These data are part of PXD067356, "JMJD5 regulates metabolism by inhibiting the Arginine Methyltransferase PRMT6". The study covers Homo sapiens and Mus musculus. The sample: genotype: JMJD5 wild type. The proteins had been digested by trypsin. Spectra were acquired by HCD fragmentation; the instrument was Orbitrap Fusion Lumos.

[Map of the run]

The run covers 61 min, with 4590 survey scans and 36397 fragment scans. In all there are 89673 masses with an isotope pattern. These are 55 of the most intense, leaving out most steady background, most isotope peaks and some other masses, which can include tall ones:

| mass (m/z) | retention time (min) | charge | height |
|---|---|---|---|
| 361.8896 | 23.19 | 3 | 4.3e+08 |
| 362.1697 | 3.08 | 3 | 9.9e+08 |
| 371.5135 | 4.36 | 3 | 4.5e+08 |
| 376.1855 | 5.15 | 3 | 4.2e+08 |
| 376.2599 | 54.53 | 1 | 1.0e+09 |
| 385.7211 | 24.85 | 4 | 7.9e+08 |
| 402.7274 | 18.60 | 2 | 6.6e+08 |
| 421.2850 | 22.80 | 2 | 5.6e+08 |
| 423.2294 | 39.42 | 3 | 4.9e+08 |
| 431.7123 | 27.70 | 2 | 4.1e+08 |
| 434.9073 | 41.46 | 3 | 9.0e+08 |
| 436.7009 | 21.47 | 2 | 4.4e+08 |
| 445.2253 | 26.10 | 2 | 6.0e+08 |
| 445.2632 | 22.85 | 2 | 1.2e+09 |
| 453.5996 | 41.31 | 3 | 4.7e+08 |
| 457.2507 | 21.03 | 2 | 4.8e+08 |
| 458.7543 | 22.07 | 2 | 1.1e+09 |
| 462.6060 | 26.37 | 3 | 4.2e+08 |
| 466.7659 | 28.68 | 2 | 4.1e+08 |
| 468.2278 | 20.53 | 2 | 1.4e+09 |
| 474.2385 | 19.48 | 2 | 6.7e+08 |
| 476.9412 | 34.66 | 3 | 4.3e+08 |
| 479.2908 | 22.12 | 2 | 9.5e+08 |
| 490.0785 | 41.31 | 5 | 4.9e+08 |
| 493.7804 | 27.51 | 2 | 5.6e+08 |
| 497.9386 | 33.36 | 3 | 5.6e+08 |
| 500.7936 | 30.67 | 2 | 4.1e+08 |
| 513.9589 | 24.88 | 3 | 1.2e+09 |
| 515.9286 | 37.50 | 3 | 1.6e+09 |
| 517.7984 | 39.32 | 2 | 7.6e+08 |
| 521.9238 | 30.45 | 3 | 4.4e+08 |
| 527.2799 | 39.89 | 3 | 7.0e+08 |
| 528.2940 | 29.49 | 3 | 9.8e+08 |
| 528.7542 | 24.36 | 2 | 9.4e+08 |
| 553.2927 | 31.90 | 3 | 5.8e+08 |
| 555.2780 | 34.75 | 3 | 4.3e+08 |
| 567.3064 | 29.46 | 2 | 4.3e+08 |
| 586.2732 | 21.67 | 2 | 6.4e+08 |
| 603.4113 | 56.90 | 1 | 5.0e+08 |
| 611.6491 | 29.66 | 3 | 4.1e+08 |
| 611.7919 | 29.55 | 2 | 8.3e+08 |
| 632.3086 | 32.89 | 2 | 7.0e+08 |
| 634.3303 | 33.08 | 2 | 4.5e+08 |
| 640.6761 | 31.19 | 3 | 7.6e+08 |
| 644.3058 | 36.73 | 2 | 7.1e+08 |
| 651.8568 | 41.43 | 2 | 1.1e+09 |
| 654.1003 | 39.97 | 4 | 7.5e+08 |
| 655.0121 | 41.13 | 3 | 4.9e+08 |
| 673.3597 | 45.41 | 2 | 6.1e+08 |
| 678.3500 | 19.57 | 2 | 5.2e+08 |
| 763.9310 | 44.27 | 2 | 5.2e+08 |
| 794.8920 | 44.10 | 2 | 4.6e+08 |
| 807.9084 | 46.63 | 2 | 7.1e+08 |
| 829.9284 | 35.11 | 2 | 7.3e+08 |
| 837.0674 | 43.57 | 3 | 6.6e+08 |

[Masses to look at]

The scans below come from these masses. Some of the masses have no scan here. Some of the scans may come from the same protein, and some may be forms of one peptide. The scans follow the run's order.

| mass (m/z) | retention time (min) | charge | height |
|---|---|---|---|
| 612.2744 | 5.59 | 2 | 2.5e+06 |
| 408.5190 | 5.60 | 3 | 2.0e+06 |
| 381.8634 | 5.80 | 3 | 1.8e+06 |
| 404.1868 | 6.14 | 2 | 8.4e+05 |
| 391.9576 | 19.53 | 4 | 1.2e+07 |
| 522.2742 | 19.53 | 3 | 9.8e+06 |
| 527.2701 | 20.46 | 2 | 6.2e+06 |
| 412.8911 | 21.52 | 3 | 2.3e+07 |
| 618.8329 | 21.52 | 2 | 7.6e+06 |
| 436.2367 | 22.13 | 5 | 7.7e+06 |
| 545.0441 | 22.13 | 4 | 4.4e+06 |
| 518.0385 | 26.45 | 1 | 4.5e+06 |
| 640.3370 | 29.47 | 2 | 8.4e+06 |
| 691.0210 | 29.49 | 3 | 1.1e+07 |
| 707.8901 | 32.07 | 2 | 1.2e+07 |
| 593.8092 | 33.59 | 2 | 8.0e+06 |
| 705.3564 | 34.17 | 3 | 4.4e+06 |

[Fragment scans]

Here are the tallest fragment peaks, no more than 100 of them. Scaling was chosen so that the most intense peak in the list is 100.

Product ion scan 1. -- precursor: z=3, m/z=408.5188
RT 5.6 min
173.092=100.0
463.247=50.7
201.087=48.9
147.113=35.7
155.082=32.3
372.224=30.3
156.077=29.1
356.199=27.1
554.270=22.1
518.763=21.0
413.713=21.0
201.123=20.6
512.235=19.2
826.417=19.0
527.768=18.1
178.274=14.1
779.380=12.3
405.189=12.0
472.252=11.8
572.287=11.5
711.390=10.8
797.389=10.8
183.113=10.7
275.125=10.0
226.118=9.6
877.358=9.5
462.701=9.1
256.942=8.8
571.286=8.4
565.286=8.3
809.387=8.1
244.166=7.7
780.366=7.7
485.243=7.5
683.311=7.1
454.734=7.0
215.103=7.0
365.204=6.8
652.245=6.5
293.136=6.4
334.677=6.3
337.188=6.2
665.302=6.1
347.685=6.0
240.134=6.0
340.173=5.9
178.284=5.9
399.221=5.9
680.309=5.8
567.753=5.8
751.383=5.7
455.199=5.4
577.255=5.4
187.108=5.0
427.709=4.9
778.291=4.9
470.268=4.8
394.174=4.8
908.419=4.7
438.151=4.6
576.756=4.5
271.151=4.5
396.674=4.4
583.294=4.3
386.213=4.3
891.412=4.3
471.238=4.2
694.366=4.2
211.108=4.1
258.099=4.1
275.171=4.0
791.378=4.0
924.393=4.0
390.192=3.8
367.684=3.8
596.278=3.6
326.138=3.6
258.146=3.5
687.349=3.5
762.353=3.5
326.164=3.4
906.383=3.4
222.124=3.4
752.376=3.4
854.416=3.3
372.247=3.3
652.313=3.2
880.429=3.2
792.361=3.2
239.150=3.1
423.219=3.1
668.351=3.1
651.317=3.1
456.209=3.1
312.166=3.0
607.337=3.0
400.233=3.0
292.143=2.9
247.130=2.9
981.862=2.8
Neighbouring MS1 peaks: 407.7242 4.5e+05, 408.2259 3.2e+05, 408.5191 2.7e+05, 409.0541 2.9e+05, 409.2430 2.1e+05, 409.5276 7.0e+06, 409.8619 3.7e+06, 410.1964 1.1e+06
Peptide call: AEVDNRS[+79.9663]PQK
Reliability: 95%
Runners-up: none close
Ion assignments:
173.092  a2
463.247  y8-H3PO4 2+
201.087  b2
147.113  y1
372.224  y3
356.199  y6-H3PO4 2+
413.713  y7-H3PO4 2+
512.235  y8 2+
826.417  y7-H3PO4
527.768  y9-H3PO4 2+
405.189  y6 2+
711.390  y6-H3PO4
226.118  internal PQ
462.701  y7 2+
215.103  internal VD
567.753  y9-H2O 2+
577.255  y9 2+ M+1
187.108  internal VD-CO
438.151  internal NRS[+79.9663]
576.756  y9 2+
271.151  internal NR
396.674  y6-NH3 2+
275.171  y2
924.393  y7
258.146  y2-NH3
906.383  y7-H2O

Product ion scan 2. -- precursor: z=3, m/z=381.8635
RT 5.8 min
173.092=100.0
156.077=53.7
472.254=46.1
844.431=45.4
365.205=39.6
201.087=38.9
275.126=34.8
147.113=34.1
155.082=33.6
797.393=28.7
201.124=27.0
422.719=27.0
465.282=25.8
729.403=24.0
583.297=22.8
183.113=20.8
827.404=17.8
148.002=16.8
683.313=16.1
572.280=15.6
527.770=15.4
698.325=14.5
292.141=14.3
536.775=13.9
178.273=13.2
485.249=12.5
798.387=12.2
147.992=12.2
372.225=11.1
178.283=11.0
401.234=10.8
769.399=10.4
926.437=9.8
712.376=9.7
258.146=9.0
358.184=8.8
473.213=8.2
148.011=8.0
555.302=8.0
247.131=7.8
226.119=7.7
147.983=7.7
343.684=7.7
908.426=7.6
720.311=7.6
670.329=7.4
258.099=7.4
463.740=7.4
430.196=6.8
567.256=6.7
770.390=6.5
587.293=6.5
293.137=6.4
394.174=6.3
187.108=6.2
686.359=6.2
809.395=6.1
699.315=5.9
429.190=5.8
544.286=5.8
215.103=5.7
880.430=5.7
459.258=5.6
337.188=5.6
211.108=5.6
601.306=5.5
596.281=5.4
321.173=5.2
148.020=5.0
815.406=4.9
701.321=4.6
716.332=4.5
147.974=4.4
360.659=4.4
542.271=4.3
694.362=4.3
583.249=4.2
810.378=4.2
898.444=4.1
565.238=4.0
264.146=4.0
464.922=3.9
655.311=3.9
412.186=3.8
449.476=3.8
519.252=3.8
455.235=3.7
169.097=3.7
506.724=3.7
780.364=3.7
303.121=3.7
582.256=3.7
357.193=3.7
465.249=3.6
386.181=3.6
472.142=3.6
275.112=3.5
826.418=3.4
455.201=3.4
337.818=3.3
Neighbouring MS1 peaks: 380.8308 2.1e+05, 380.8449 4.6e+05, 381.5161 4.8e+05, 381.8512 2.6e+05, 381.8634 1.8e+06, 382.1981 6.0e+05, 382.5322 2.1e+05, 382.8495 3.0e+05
Compared with scan 1, the neutral mass is about 79.97 Da lighter. Shared peaks include that scan's b2, y1 and y3. Shifted by that mass, divided by the ion's charge: scan 1's y6 2+ to 365.205, y7 to 844.431, y7 2+ to 422.719, y8 2+ to 472.254, y9 2+ to 536.775.
Peptide call: AEVDNRSPQK
Reliability: 99%
Runners-up: none close
Ion assignments:
173.092  a2
472.254  y8 2+
844.431  y7
365.205  y6 2+
201.087  b2
147.113  y1
422.719  y7 2+
729.403  y6
827.404  y7-NH3
527.770  y9-H2O 2+
536.775  y9 2+
485.249  internal VDNR
372.225  y3
712.376  y6-NH3
258.146  y2-NH3
358.184  y9 3+
473.213  internal DNRS
463.740  y8-NH3 2+
459.258  y4
455.235  internal NRSP
386.181  internal DNR
826.418  y7-H2O

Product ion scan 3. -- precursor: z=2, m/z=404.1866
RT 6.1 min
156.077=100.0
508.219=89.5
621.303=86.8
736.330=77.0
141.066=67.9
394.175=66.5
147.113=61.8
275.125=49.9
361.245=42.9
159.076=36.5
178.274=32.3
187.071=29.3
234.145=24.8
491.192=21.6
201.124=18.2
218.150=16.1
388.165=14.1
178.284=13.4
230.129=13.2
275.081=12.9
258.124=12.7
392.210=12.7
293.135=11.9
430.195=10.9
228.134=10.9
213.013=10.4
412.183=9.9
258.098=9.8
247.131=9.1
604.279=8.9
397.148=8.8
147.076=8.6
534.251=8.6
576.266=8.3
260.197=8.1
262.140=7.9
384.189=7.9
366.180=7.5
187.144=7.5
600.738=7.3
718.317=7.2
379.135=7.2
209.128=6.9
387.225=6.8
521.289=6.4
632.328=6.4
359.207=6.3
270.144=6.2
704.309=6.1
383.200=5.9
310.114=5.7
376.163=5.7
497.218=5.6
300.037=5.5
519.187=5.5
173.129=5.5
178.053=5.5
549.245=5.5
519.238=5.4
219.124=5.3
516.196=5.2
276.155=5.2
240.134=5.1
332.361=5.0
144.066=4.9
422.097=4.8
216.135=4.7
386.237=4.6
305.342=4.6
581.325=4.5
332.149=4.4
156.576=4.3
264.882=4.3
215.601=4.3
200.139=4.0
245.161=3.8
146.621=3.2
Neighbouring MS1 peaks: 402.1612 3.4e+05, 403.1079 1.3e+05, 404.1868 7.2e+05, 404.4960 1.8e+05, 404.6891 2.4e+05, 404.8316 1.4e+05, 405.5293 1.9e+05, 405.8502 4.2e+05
Peptide call: ADLNC[+57.0215]SK
Reliability: 99%
Runners-up: none close
Ion assignments:
508.219  y4
621.303  y5
736.330  y6
394.175  y3
147.113  y1
159.076  a2
187.071  b2
234.145  y2
491.192  y4-NH3
388.165  internal LNC[+57.0215]
275.081  internal NC[+57.0215]
228.134  internal LN
604.279  y5-NH3
718.317  y6-H2O
376.163  y3-H2O
216.135  y2-H2O
200.139  internal LN-CO

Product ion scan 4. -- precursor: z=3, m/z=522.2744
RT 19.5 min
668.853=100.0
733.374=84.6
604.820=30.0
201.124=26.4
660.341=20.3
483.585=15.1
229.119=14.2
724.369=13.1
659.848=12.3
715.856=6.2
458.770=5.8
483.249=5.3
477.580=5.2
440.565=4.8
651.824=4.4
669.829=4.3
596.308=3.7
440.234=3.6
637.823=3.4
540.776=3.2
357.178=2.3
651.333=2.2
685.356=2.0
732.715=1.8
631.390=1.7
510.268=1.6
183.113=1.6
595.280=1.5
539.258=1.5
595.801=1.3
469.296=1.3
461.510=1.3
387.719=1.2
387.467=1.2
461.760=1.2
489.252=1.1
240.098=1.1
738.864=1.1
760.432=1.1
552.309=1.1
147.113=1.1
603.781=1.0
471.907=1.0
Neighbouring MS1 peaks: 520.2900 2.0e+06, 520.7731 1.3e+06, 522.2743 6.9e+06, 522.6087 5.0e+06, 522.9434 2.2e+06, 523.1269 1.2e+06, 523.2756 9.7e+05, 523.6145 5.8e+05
Peptide call: VEQYERETNRLK
Reliability: 99%
Runners-up: none close
Ion assignments:
668.853  y10 2+
733.374  y11 2+
604.820  y9 2+
201.124  a2
660.341  y10-NH3 2+
229.119  b2
724.369  y11-H2O 2+
659.848  y10-H2O 2+
458.770  y7 2+
596.308  y9-NH3 2+
357.178  b3
631.390  y5
489.252  y11 3+
760.432  y6
147.113  y1

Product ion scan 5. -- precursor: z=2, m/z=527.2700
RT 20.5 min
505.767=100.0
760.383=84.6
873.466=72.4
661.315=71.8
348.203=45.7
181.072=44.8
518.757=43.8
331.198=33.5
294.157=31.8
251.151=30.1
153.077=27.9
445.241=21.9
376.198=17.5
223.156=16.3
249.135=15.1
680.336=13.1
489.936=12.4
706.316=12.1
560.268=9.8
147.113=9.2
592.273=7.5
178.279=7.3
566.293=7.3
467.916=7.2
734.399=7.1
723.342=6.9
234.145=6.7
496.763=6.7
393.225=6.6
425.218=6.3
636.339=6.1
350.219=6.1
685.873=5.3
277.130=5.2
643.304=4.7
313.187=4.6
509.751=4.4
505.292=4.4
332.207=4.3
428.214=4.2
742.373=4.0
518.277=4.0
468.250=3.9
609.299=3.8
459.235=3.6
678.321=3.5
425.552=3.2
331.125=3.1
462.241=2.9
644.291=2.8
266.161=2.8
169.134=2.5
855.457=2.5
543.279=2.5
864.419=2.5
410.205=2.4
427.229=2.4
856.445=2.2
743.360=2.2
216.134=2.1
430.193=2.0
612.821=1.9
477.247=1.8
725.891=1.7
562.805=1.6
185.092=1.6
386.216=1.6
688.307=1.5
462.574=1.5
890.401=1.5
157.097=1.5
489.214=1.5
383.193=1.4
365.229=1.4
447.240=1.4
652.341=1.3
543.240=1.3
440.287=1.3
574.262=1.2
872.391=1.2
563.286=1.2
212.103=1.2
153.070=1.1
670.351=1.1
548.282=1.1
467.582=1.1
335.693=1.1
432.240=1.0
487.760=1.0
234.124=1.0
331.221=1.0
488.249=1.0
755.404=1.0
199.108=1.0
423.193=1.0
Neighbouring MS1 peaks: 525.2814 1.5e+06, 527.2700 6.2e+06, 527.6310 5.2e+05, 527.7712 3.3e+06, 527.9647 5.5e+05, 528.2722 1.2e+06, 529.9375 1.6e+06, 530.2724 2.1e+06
Peptide call: [+43.0058]-HLVTDNPSK
Reliability: 90%
Runners-up: none close
Ion assignments:
760.383  y7
873.466  y8
661.315  y6
181.072  b1
518.757  p-NH3 2+
331.198  y3
294.157  b2
153.077  a1
445.241  y4
706.316  b6-NH3
560.268  y5
147.113  y1
723.342  b6
234.145  y2
393.225  b3
643.304  y6-H2O
313.187  y3-H2O
428.214  y4-NH3
742.373  y7-H2O
609.299  b5
331.125  internal TDN
644.291  y6-NH3
266.161  a2
855.457  y8-H2O
427.229  y4-H2O
856.445  y8-NH3
743.360  y7-NH3
216.134  y2-H2O
430.193  internal VTDN
185.092  internal PS
890.401  b8-NH3
157.097  internal PS-CO
365.229  a3
543.240  y5-NH3
212.103  internal NP

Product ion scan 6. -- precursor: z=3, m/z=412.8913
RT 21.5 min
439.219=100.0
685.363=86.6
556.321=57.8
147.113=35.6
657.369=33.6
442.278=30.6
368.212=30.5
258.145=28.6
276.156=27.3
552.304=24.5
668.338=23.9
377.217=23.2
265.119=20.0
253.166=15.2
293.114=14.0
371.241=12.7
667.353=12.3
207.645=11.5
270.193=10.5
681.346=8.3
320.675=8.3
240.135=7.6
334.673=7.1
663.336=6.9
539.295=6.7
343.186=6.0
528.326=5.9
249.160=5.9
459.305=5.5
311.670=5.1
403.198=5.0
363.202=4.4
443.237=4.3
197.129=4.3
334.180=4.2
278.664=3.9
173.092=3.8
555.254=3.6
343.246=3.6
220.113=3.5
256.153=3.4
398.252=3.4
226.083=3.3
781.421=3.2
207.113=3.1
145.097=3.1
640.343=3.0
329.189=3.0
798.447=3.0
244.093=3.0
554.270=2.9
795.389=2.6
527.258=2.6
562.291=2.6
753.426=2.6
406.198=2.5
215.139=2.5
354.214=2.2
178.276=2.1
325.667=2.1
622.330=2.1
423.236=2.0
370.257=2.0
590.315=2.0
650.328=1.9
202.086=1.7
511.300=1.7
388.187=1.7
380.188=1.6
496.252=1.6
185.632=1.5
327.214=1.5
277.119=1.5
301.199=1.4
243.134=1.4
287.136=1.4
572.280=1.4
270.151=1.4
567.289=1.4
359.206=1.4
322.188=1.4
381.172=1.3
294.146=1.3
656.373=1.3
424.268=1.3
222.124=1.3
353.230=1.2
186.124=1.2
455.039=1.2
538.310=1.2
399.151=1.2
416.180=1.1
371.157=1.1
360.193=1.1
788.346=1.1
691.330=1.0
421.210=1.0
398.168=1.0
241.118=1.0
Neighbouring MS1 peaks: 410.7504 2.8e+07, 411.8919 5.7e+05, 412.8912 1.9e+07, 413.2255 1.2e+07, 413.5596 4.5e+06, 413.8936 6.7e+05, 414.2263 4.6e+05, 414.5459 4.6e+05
Peptide call: LRTANEIYEK
Reliability: 99%
Runners-up: none close
Ion assignments:
439.219  y3
685.363  b6
556.321  b5
147.113  y1
657.369  a6
442.278  b4
258.145  y2-H2O
276.156  y2
552.304  y4
668.338  b6-NH3
265.119  internal YE-CO
253.166  b2-NH3
293.114  internal YE
371.241  b3
667.353  b6-H2O
270.193  b2
681.346  y5
334.673  b6-NH3 2+
663.336  y5-H2O
539.295  b5-NH3
343.186  b6 2+
528.326  a5
443.237  internal RTAN
334.180  b6-H2O 2+
278.664  b5 2+
173.092  internal TA
343.246  a3
220.113  y3 2+
226.083  internal NE-H2O
781.421  b7-NH3
145.097  internal TA-CO
798.447  b7
244.093  internal NE
795.389  y6
562.291  y9 2+
406.198  internal EIY
215.139  internal EI-CO
354.214  b3-NH3
388.187  internal EIY-H2O
243.134  internal EI
287.136  internal TAN
270.151  b5-NH3 2+
424.268  b4-H2O
353.230  b3-H2O
186.124  b3 2+
538.310  b5-H2O
416.180  internal TANE
421.210  y3-H2O

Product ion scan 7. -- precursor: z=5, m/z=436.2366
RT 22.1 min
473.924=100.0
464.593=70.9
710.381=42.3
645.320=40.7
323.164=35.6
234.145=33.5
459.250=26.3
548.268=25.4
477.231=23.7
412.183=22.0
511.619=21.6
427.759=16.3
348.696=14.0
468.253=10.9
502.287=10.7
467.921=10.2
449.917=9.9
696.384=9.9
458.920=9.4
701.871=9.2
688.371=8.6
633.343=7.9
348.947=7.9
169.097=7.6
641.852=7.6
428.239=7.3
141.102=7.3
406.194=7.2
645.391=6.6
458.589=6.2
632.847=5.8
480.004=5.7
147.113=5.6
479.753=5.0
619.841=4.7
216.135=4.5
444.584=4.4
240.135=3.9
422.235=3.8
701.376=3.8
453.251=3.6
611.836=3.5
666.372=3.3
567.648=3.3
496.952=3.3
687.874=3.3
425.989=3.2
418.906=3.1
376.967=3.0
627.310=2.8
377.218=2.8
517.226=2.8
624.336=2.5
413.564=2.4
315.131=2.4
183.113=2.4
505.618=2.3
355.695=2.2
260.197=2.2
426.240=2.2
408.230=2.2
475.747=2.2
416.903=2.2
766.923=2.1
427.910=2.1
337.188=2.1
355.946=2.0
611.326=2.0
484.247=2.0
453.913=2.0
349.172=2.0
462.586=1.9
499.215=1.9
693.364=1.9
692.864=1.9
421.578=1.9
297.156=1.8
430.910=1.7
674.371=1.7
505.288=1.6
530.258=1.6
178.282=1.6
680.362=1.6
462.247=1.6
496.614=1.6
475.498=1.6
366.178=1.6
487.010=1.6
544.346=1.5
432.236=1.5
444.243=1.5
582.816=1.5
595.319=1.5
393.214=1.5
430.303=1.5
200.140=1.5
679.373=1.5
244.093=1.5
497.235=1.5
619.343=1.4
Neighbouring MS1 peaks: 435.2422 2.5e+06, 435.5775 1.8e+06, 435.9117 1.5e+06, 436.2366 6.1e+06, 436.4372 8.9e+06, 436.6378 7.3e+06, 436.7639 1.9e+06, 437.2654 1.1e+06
Peptide call: ERLREAQRAATHIPAAGDSK
Reliability: 99%
Runners-up: none close
Ion assignments:
473.924  b12 3+
710.381  b12 2+
645.320  y7
323.164  y7 2+
234.145  y2
548.268  y6
477.231  y5
412.183  internal PAAGD
511.619  b13 3+
701.871  b12-NH3 2+
633.343  b11-NH3 2+
169.097  internal PA
641.852  b11 2+
428.239  b11 3+
141.102  internal PA-CO
406.194  y4
632.847  b11-H2O 2+
147.113  y1
216.135  y2-H2O
240.135  internal PAA
701.376  b12-H2O 2+
666.372  b5-H2O
567.648  b15 3+
627.310  y7-H2O
315.131  internal AAGD
766.923  b13 2+
349.172  y3
499.215  internal PAAGDS
297.156  internal PAAG
530.258  y6-H2O
432.236  y13 3+
582.816  b10-NH3 2+
244.093  internal AGD

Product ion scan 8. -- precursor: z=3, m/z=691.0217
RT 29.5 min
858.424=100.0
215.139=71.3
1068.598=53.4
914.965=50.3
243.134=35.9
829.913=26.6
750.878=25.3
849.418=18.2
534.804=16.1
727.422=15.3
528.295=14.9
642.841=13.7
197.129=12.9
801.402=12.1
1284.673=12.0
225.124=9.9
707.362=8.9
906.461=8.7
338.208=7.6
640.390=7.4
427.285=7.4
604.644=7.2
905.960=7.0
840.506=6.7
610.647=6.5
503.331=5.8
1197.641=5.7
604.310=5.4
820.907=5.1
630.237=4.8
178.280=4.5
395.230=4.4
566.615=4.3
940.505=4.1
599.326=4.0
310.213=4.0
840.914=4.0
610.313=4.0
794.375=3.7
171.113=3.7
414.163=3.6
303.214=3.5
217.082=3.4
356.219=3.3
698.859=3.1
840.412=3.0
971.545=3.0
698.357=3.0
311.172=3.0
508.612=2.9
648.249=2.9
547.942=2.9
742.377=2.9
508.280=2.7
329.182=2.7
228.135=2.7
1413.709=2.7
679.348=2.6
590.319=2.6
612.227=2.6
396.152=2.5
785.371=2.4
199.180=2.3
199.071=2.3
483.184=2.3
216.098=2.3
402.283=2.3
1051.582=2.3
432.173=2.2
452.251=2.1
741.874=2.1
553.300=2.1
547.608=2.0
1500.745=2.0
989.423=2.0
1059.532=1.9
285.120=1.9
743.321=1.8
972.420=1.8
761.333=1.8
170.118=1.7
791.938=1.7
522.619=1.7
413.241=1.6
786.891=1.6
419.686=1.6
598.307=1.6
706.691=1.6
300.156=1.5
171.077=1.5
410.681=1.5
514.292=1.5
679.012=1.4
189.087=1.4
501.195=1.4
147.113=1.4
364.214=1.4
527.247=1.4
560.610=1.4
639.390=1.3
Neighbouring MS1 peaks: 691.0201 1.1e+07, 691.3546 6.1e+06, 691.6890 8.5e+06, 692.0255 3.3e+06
Peptide call: EIIGGTSESEPMLSHTVRK
Reliability: 99%
Runners-up: none close
Ion assignments:
858.424  y16 2+
215.139  a2
1068.598  y9
914.965  y17 2+
243.134  b2
829.913  y15 2+
750.878  y13 2+
849.418  y16-H2O 2+
534.804  y9 2+
727.422  y6
642.841  y11 2+
801.402  y14 2+
1284.673  y11
225.124  b2-H2O
707.362  y12 2+
906.461  y17-NH3 2+
338.208  b3-H2O
640.390  y5
905.960  y17-H2O 2+
840.506  y7
610.647  y17 3+ M+1
503.331  y4
1197.641  y10
820.907  y15-H2O 2+
395.230  b4-H2O
599.326  y10 2+
610.313  y17 3+
171.113  internal IG
303.214  y2
217.082  internal SE
356.219  b3
698.859  y12-H2O 2+ M+1
971.545  y8
698.357  y12-H2O 2+
742.377  y13-H2O 2+ M+1
329.182  internal IGGT
228.135  internal IGG
1413.709  y12
590.319  y10-H2O 2+
199.071  internal SE-H2O
216.098  internal GGT
402.283  y3
1051.582  y9-NH3
452.251  b5-H2O
741.874  y13-H2O 2+
553.300  b6-H2O
1500.745  y13
413.241  b4
171.077  internal TS-H2O
189.087  internal TS
147.113  y1
364.214  y6 2+

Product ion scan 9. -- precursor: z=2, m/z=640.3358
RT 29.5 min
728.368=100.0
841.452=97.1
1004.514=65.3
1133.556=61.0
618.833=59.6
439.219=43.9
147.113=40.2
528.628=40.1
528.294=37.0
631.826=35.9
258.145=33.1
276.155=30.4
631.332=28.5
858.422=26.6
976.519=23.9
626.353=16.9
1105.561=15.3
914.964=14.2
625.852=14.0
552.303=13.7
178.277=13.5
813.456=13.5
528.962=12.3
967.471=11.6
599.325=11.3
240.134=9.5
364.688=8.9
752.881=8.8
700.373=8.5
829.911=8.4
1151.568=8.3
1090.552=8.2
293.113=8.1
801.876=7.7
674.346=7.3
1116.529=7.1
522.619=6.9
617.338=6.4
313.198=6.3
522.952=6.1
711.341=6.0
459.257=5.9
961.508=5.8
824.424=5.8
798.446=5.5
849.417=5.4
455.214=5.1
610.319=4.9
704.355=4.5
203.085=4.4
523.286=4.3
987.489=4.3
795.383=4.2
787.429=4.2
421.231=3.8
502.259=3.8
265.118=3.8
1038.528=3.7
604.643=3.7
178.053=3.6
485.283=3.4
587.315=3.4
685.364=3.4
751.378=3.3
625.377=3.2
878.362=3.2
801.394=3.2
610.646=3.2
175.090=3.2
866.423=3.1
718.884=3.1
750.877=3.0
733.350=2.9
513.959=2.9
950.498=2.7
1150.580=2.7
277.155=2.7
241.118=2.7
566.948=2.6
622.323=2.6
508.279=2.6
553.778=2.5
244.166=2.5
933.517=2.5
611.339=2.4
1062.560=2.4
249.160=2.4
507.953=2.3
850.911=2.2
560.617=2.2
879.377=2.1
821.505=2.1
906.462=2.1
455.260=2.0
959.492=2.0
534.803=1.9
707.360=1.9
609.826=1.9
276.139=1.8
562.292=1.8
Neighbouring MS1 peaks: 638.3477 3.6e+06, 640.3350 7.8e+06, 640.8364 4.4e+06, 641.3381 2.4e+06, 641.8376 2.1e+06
Relative to scan 6, this peptide measures about 43.00 Da heavier. The peaks in common include scan 6's y1, y2, y3, y4, y6 and y9 2+. Shifted by that mass, divided by the ion's charge: that scan's b2 to 313.198, b4 to 485.283, b5 to 599.325, b6 to 728.368, b6 2+ to 364.688.
Peptide call: [+43.0058]-LRTANEIYEK
Reliability: 80%
Runners-up: none close
Ion assignments:
728.368  b6
841.452  b7
1004.514  b8
1133.556  b9
439.219  y3
147.113  y1
631.826  p-NH3 2+
258.145  y2-H2O
276.155  y2
631.332  p-H2O 2+
976.519  a8
1105.561  y9-H2O
552.303  y4
813.456  a7
967.471  y8
599.325  b5
364.688  b6 2+
700.373  a6
293.113  internal YE
1116.529  b9-NH3
313.198  b2
711.341  b6-NH3
824.424  b7-NH3
987.489  b8-NH3
795.383  y6
421.231  b7 2+
265.118  internal YE-CO
485.283  b4
866.423  y7
277.155  internal IY
553.778  y9-NH3 2+
249.160  internal IY-CO
562.292  y9 2+

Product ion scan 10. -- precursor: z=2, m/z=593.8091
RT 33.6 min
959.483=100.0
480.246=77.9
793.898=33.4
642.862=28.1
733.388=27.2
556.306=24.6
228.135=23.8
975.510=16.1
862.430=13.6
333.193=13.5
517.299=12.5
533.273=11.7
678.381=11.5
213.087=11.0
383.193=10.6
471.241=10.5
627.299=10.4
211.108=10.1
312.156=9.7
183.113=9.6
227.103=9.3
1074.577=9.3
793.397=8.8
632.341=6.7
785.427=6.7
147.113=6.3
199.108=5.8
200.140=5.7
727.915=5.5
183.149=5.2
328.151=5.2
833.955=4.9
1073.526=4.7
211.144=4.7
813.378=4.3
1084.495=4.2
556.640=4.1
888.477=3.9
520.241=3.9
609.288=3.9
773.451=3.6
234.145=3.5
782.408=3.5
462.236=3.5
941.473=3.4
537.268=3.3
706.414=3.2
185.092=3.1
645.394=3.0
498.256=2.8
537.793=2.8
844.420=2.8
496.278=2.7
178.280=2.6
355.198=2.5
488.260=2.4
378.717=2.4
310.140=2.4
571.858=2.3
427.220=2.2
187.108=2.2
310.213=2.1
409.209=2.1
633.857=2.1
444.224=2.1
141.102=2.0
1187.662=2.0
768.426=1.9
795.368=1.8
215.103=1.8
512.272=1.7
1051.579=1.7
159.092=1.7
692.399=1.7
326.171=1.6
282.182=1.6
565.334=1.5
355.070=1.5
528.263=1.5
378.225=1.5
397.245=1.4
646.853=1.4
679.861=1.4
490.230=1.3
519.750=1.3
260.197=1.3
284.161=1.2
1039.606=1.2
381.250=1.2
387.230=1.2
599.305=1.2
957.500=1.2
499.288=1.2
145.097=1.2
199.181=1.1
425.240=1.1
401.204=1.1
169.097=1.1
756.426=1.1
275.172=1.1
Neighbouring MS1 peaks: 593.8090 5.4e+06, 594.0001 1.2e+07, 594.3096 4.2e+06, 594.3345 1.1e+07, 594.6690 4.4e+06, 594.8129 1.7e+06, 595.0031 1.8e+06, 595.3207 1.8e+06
Peptide call: INPETVAEWK
Reliability: 99%
Runners-up: none close
Ion assignments:
959.483  y8
480.246  y8 2+
733.388  y6
228.135  b2
862.430  y7
333.193  y2
533.273  y4
471.241  y8-H2O 2+
627.299  internal PETVAE
211.108  b2-NH3
227.103  internal PE
632.341  y5
147.113  y1
199.108  internal PE-CO
200.140  a2
328.151  internal PET
1073.526  y9
462.236  y3
941.473  y8-H2O
537.268  y9 2+
498.256  internal PETVA
844.420  y7-H2O
310.140  internal PET-H2O
427.220  internal PETV
444.224  y3-H2O
159.092  Imm-W
528.263  y9-H2O 2+
401.204  internal ETVA
Another precursor seems to contribute: IPDVAPIVSDQKPSVSK/3 at m/z 594.00, with b2 211.144, y2 234.145, b3 326.171, b4 425.240, b5 496.278, y5 517.299, y6 645.394, b7 706.414, y7 773.451, y8 888.477, y9 975.510, y10 1074.577, y11 1187.662

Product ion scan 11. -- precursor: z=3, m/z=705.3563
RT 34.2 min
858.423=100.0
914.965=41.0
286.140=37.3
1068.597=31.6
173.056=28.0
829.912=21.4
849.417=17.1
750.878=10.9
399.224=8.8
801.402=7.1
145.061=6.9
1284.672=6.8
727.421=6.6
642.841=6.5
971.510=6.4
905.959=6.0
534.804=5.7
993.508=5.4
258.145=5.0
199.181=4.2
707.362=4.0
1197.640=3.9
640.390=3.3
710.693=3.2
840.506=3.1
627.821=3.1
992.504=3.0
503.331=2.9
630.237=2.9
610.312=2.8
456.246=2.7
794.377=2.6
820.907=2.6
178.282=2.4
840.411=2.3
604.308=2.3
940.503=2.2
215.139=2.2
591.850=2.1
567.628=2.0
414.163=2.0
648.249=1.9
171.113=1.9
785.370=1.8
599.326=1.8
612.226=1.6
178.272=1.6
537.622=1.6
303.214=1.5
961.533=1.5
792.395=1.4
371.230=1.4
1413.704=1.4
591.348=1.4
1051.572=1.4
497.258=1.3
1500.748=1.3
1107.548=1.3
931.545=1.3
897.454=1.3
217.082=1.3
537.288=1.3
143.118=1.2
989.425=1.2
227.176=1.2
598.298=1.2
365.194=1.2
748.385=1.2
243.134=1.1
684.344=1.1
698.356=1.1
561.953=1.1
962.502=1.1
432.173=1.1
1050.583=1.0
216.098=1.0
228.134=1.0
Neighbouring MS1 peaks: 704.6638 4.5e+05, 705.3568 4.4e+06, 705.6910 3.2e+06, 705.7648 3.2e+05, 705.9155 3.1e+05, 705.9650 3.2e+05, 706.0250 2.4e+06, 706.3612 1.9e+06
Against scan 8, this peptide measures about 43.00 Da heavier. The peaks in common include that scan's y12 2+, y13, y13 2+, y14 2+, y15 2+, y16 2+, y17 2+ and y17 3+. Shifted by that mass: scan 8's b2 to 286.140, b3 to 399.224, b4 to 456.246.
Peptide call: [+43.0058]-EIIGGTSESEPMLSHTVRK
Reliability: 90%
Runners-up: none close
Ion assignments:
858.423  y16 2+
914.965  y17 2+
286.140  b2
1068.597  y9
173.056  b1
829.912  y15 2+
849.417  y16-H2O 2+
750.878  y13 2+
399.224  b3
801.402  y14 2+
145.061  a1
1284.672  y11
727.421  y6
642.841  y11 2+
971.510  y18 2+
905.959  y17-H2O 2+
534.804  y9 2+
258.145  a2
199.181  internal II-CO
707.362  y12 2+
1197.640  y10
640.390  y5
840.506  y7
503.331  y4
610.312  y17 3+
456.246  b4
820.907  y15-H2O 2+
171.113  internal IG
599.326  y10 2+
303.214  y2
792.395  y14-H2O 2+
371.230  a3
1413.704  y12
1051.572  y9-NH3
1500.748  y13
217.082  internal SE
143.118  internal IG-CO
227.176  internal II
698.356  y12-H2O 2+
962.502  y18-H2O 2+
1050.583  y9-H2O
216.098  internal GGT
228.134  internal IGG

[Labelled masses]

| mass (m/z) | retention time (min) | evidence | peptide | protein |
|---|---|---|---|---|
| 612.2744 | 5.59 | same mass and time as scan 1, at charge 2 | AEVDNRS[+79.9663]PQK | OBI1 |
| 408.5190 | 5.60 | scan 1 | AEVDNRS[+79.9663]PQK | OBI1 |
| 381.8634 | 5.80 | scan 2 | AEVDNRSPQK | OBI1 |
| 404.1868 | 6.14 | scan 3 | ADLNC[+57.0215]SK | OBI1 |
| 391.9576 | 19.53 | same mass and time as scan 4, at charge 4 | VEQYERETNRLK | OBI1 |
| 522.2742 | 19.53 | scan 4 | VEQYERETNRLK | OBI1 |
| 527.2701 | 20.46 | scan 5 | [+43.0058]-HLVTDNPSK | OBI1 |
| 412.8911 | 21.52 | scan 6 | LRTANEIYEK | OBI1 |
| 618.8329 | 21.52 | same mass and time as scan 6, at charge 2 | LRTANEIYEK | OBI1 |
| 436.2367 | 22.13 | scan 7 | ERLREAQRAATHIPAAGDSK | EPB41L5 |
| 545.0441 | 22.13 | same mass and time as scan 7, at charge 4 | ERLREAQRAATHIPAAGDSK | EPB41L5 |
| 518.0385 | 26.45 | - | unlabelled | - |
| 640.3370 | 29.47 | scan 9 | [+43.0058]-LRTANEIYEK (uncertain) | OBI1, if the peptide is right |
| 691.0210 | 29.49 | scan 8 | EIIGGTSESEPMLSHTVRK | OBI1 |
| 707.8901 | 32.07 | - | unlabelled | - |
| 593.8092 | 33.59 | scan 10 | INPETVAEWK | OBI1 |
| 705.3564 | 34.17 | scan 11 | [+43.0058]-EIIGGTSESEPMLSHTVRK | OBI1 |

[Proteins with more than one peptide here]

- Scans 1, 2, 3, 4, 5, 6, 8, 10 and 11: 7 peptides of ORC ubiquitin ligase 1 (OBI1, Q5W0B1). These scans cover residues 67-85, 143-161, 164-173, 204-213, 226-237 and 334-340 of its 726 residues. Scan 9 may belong here too.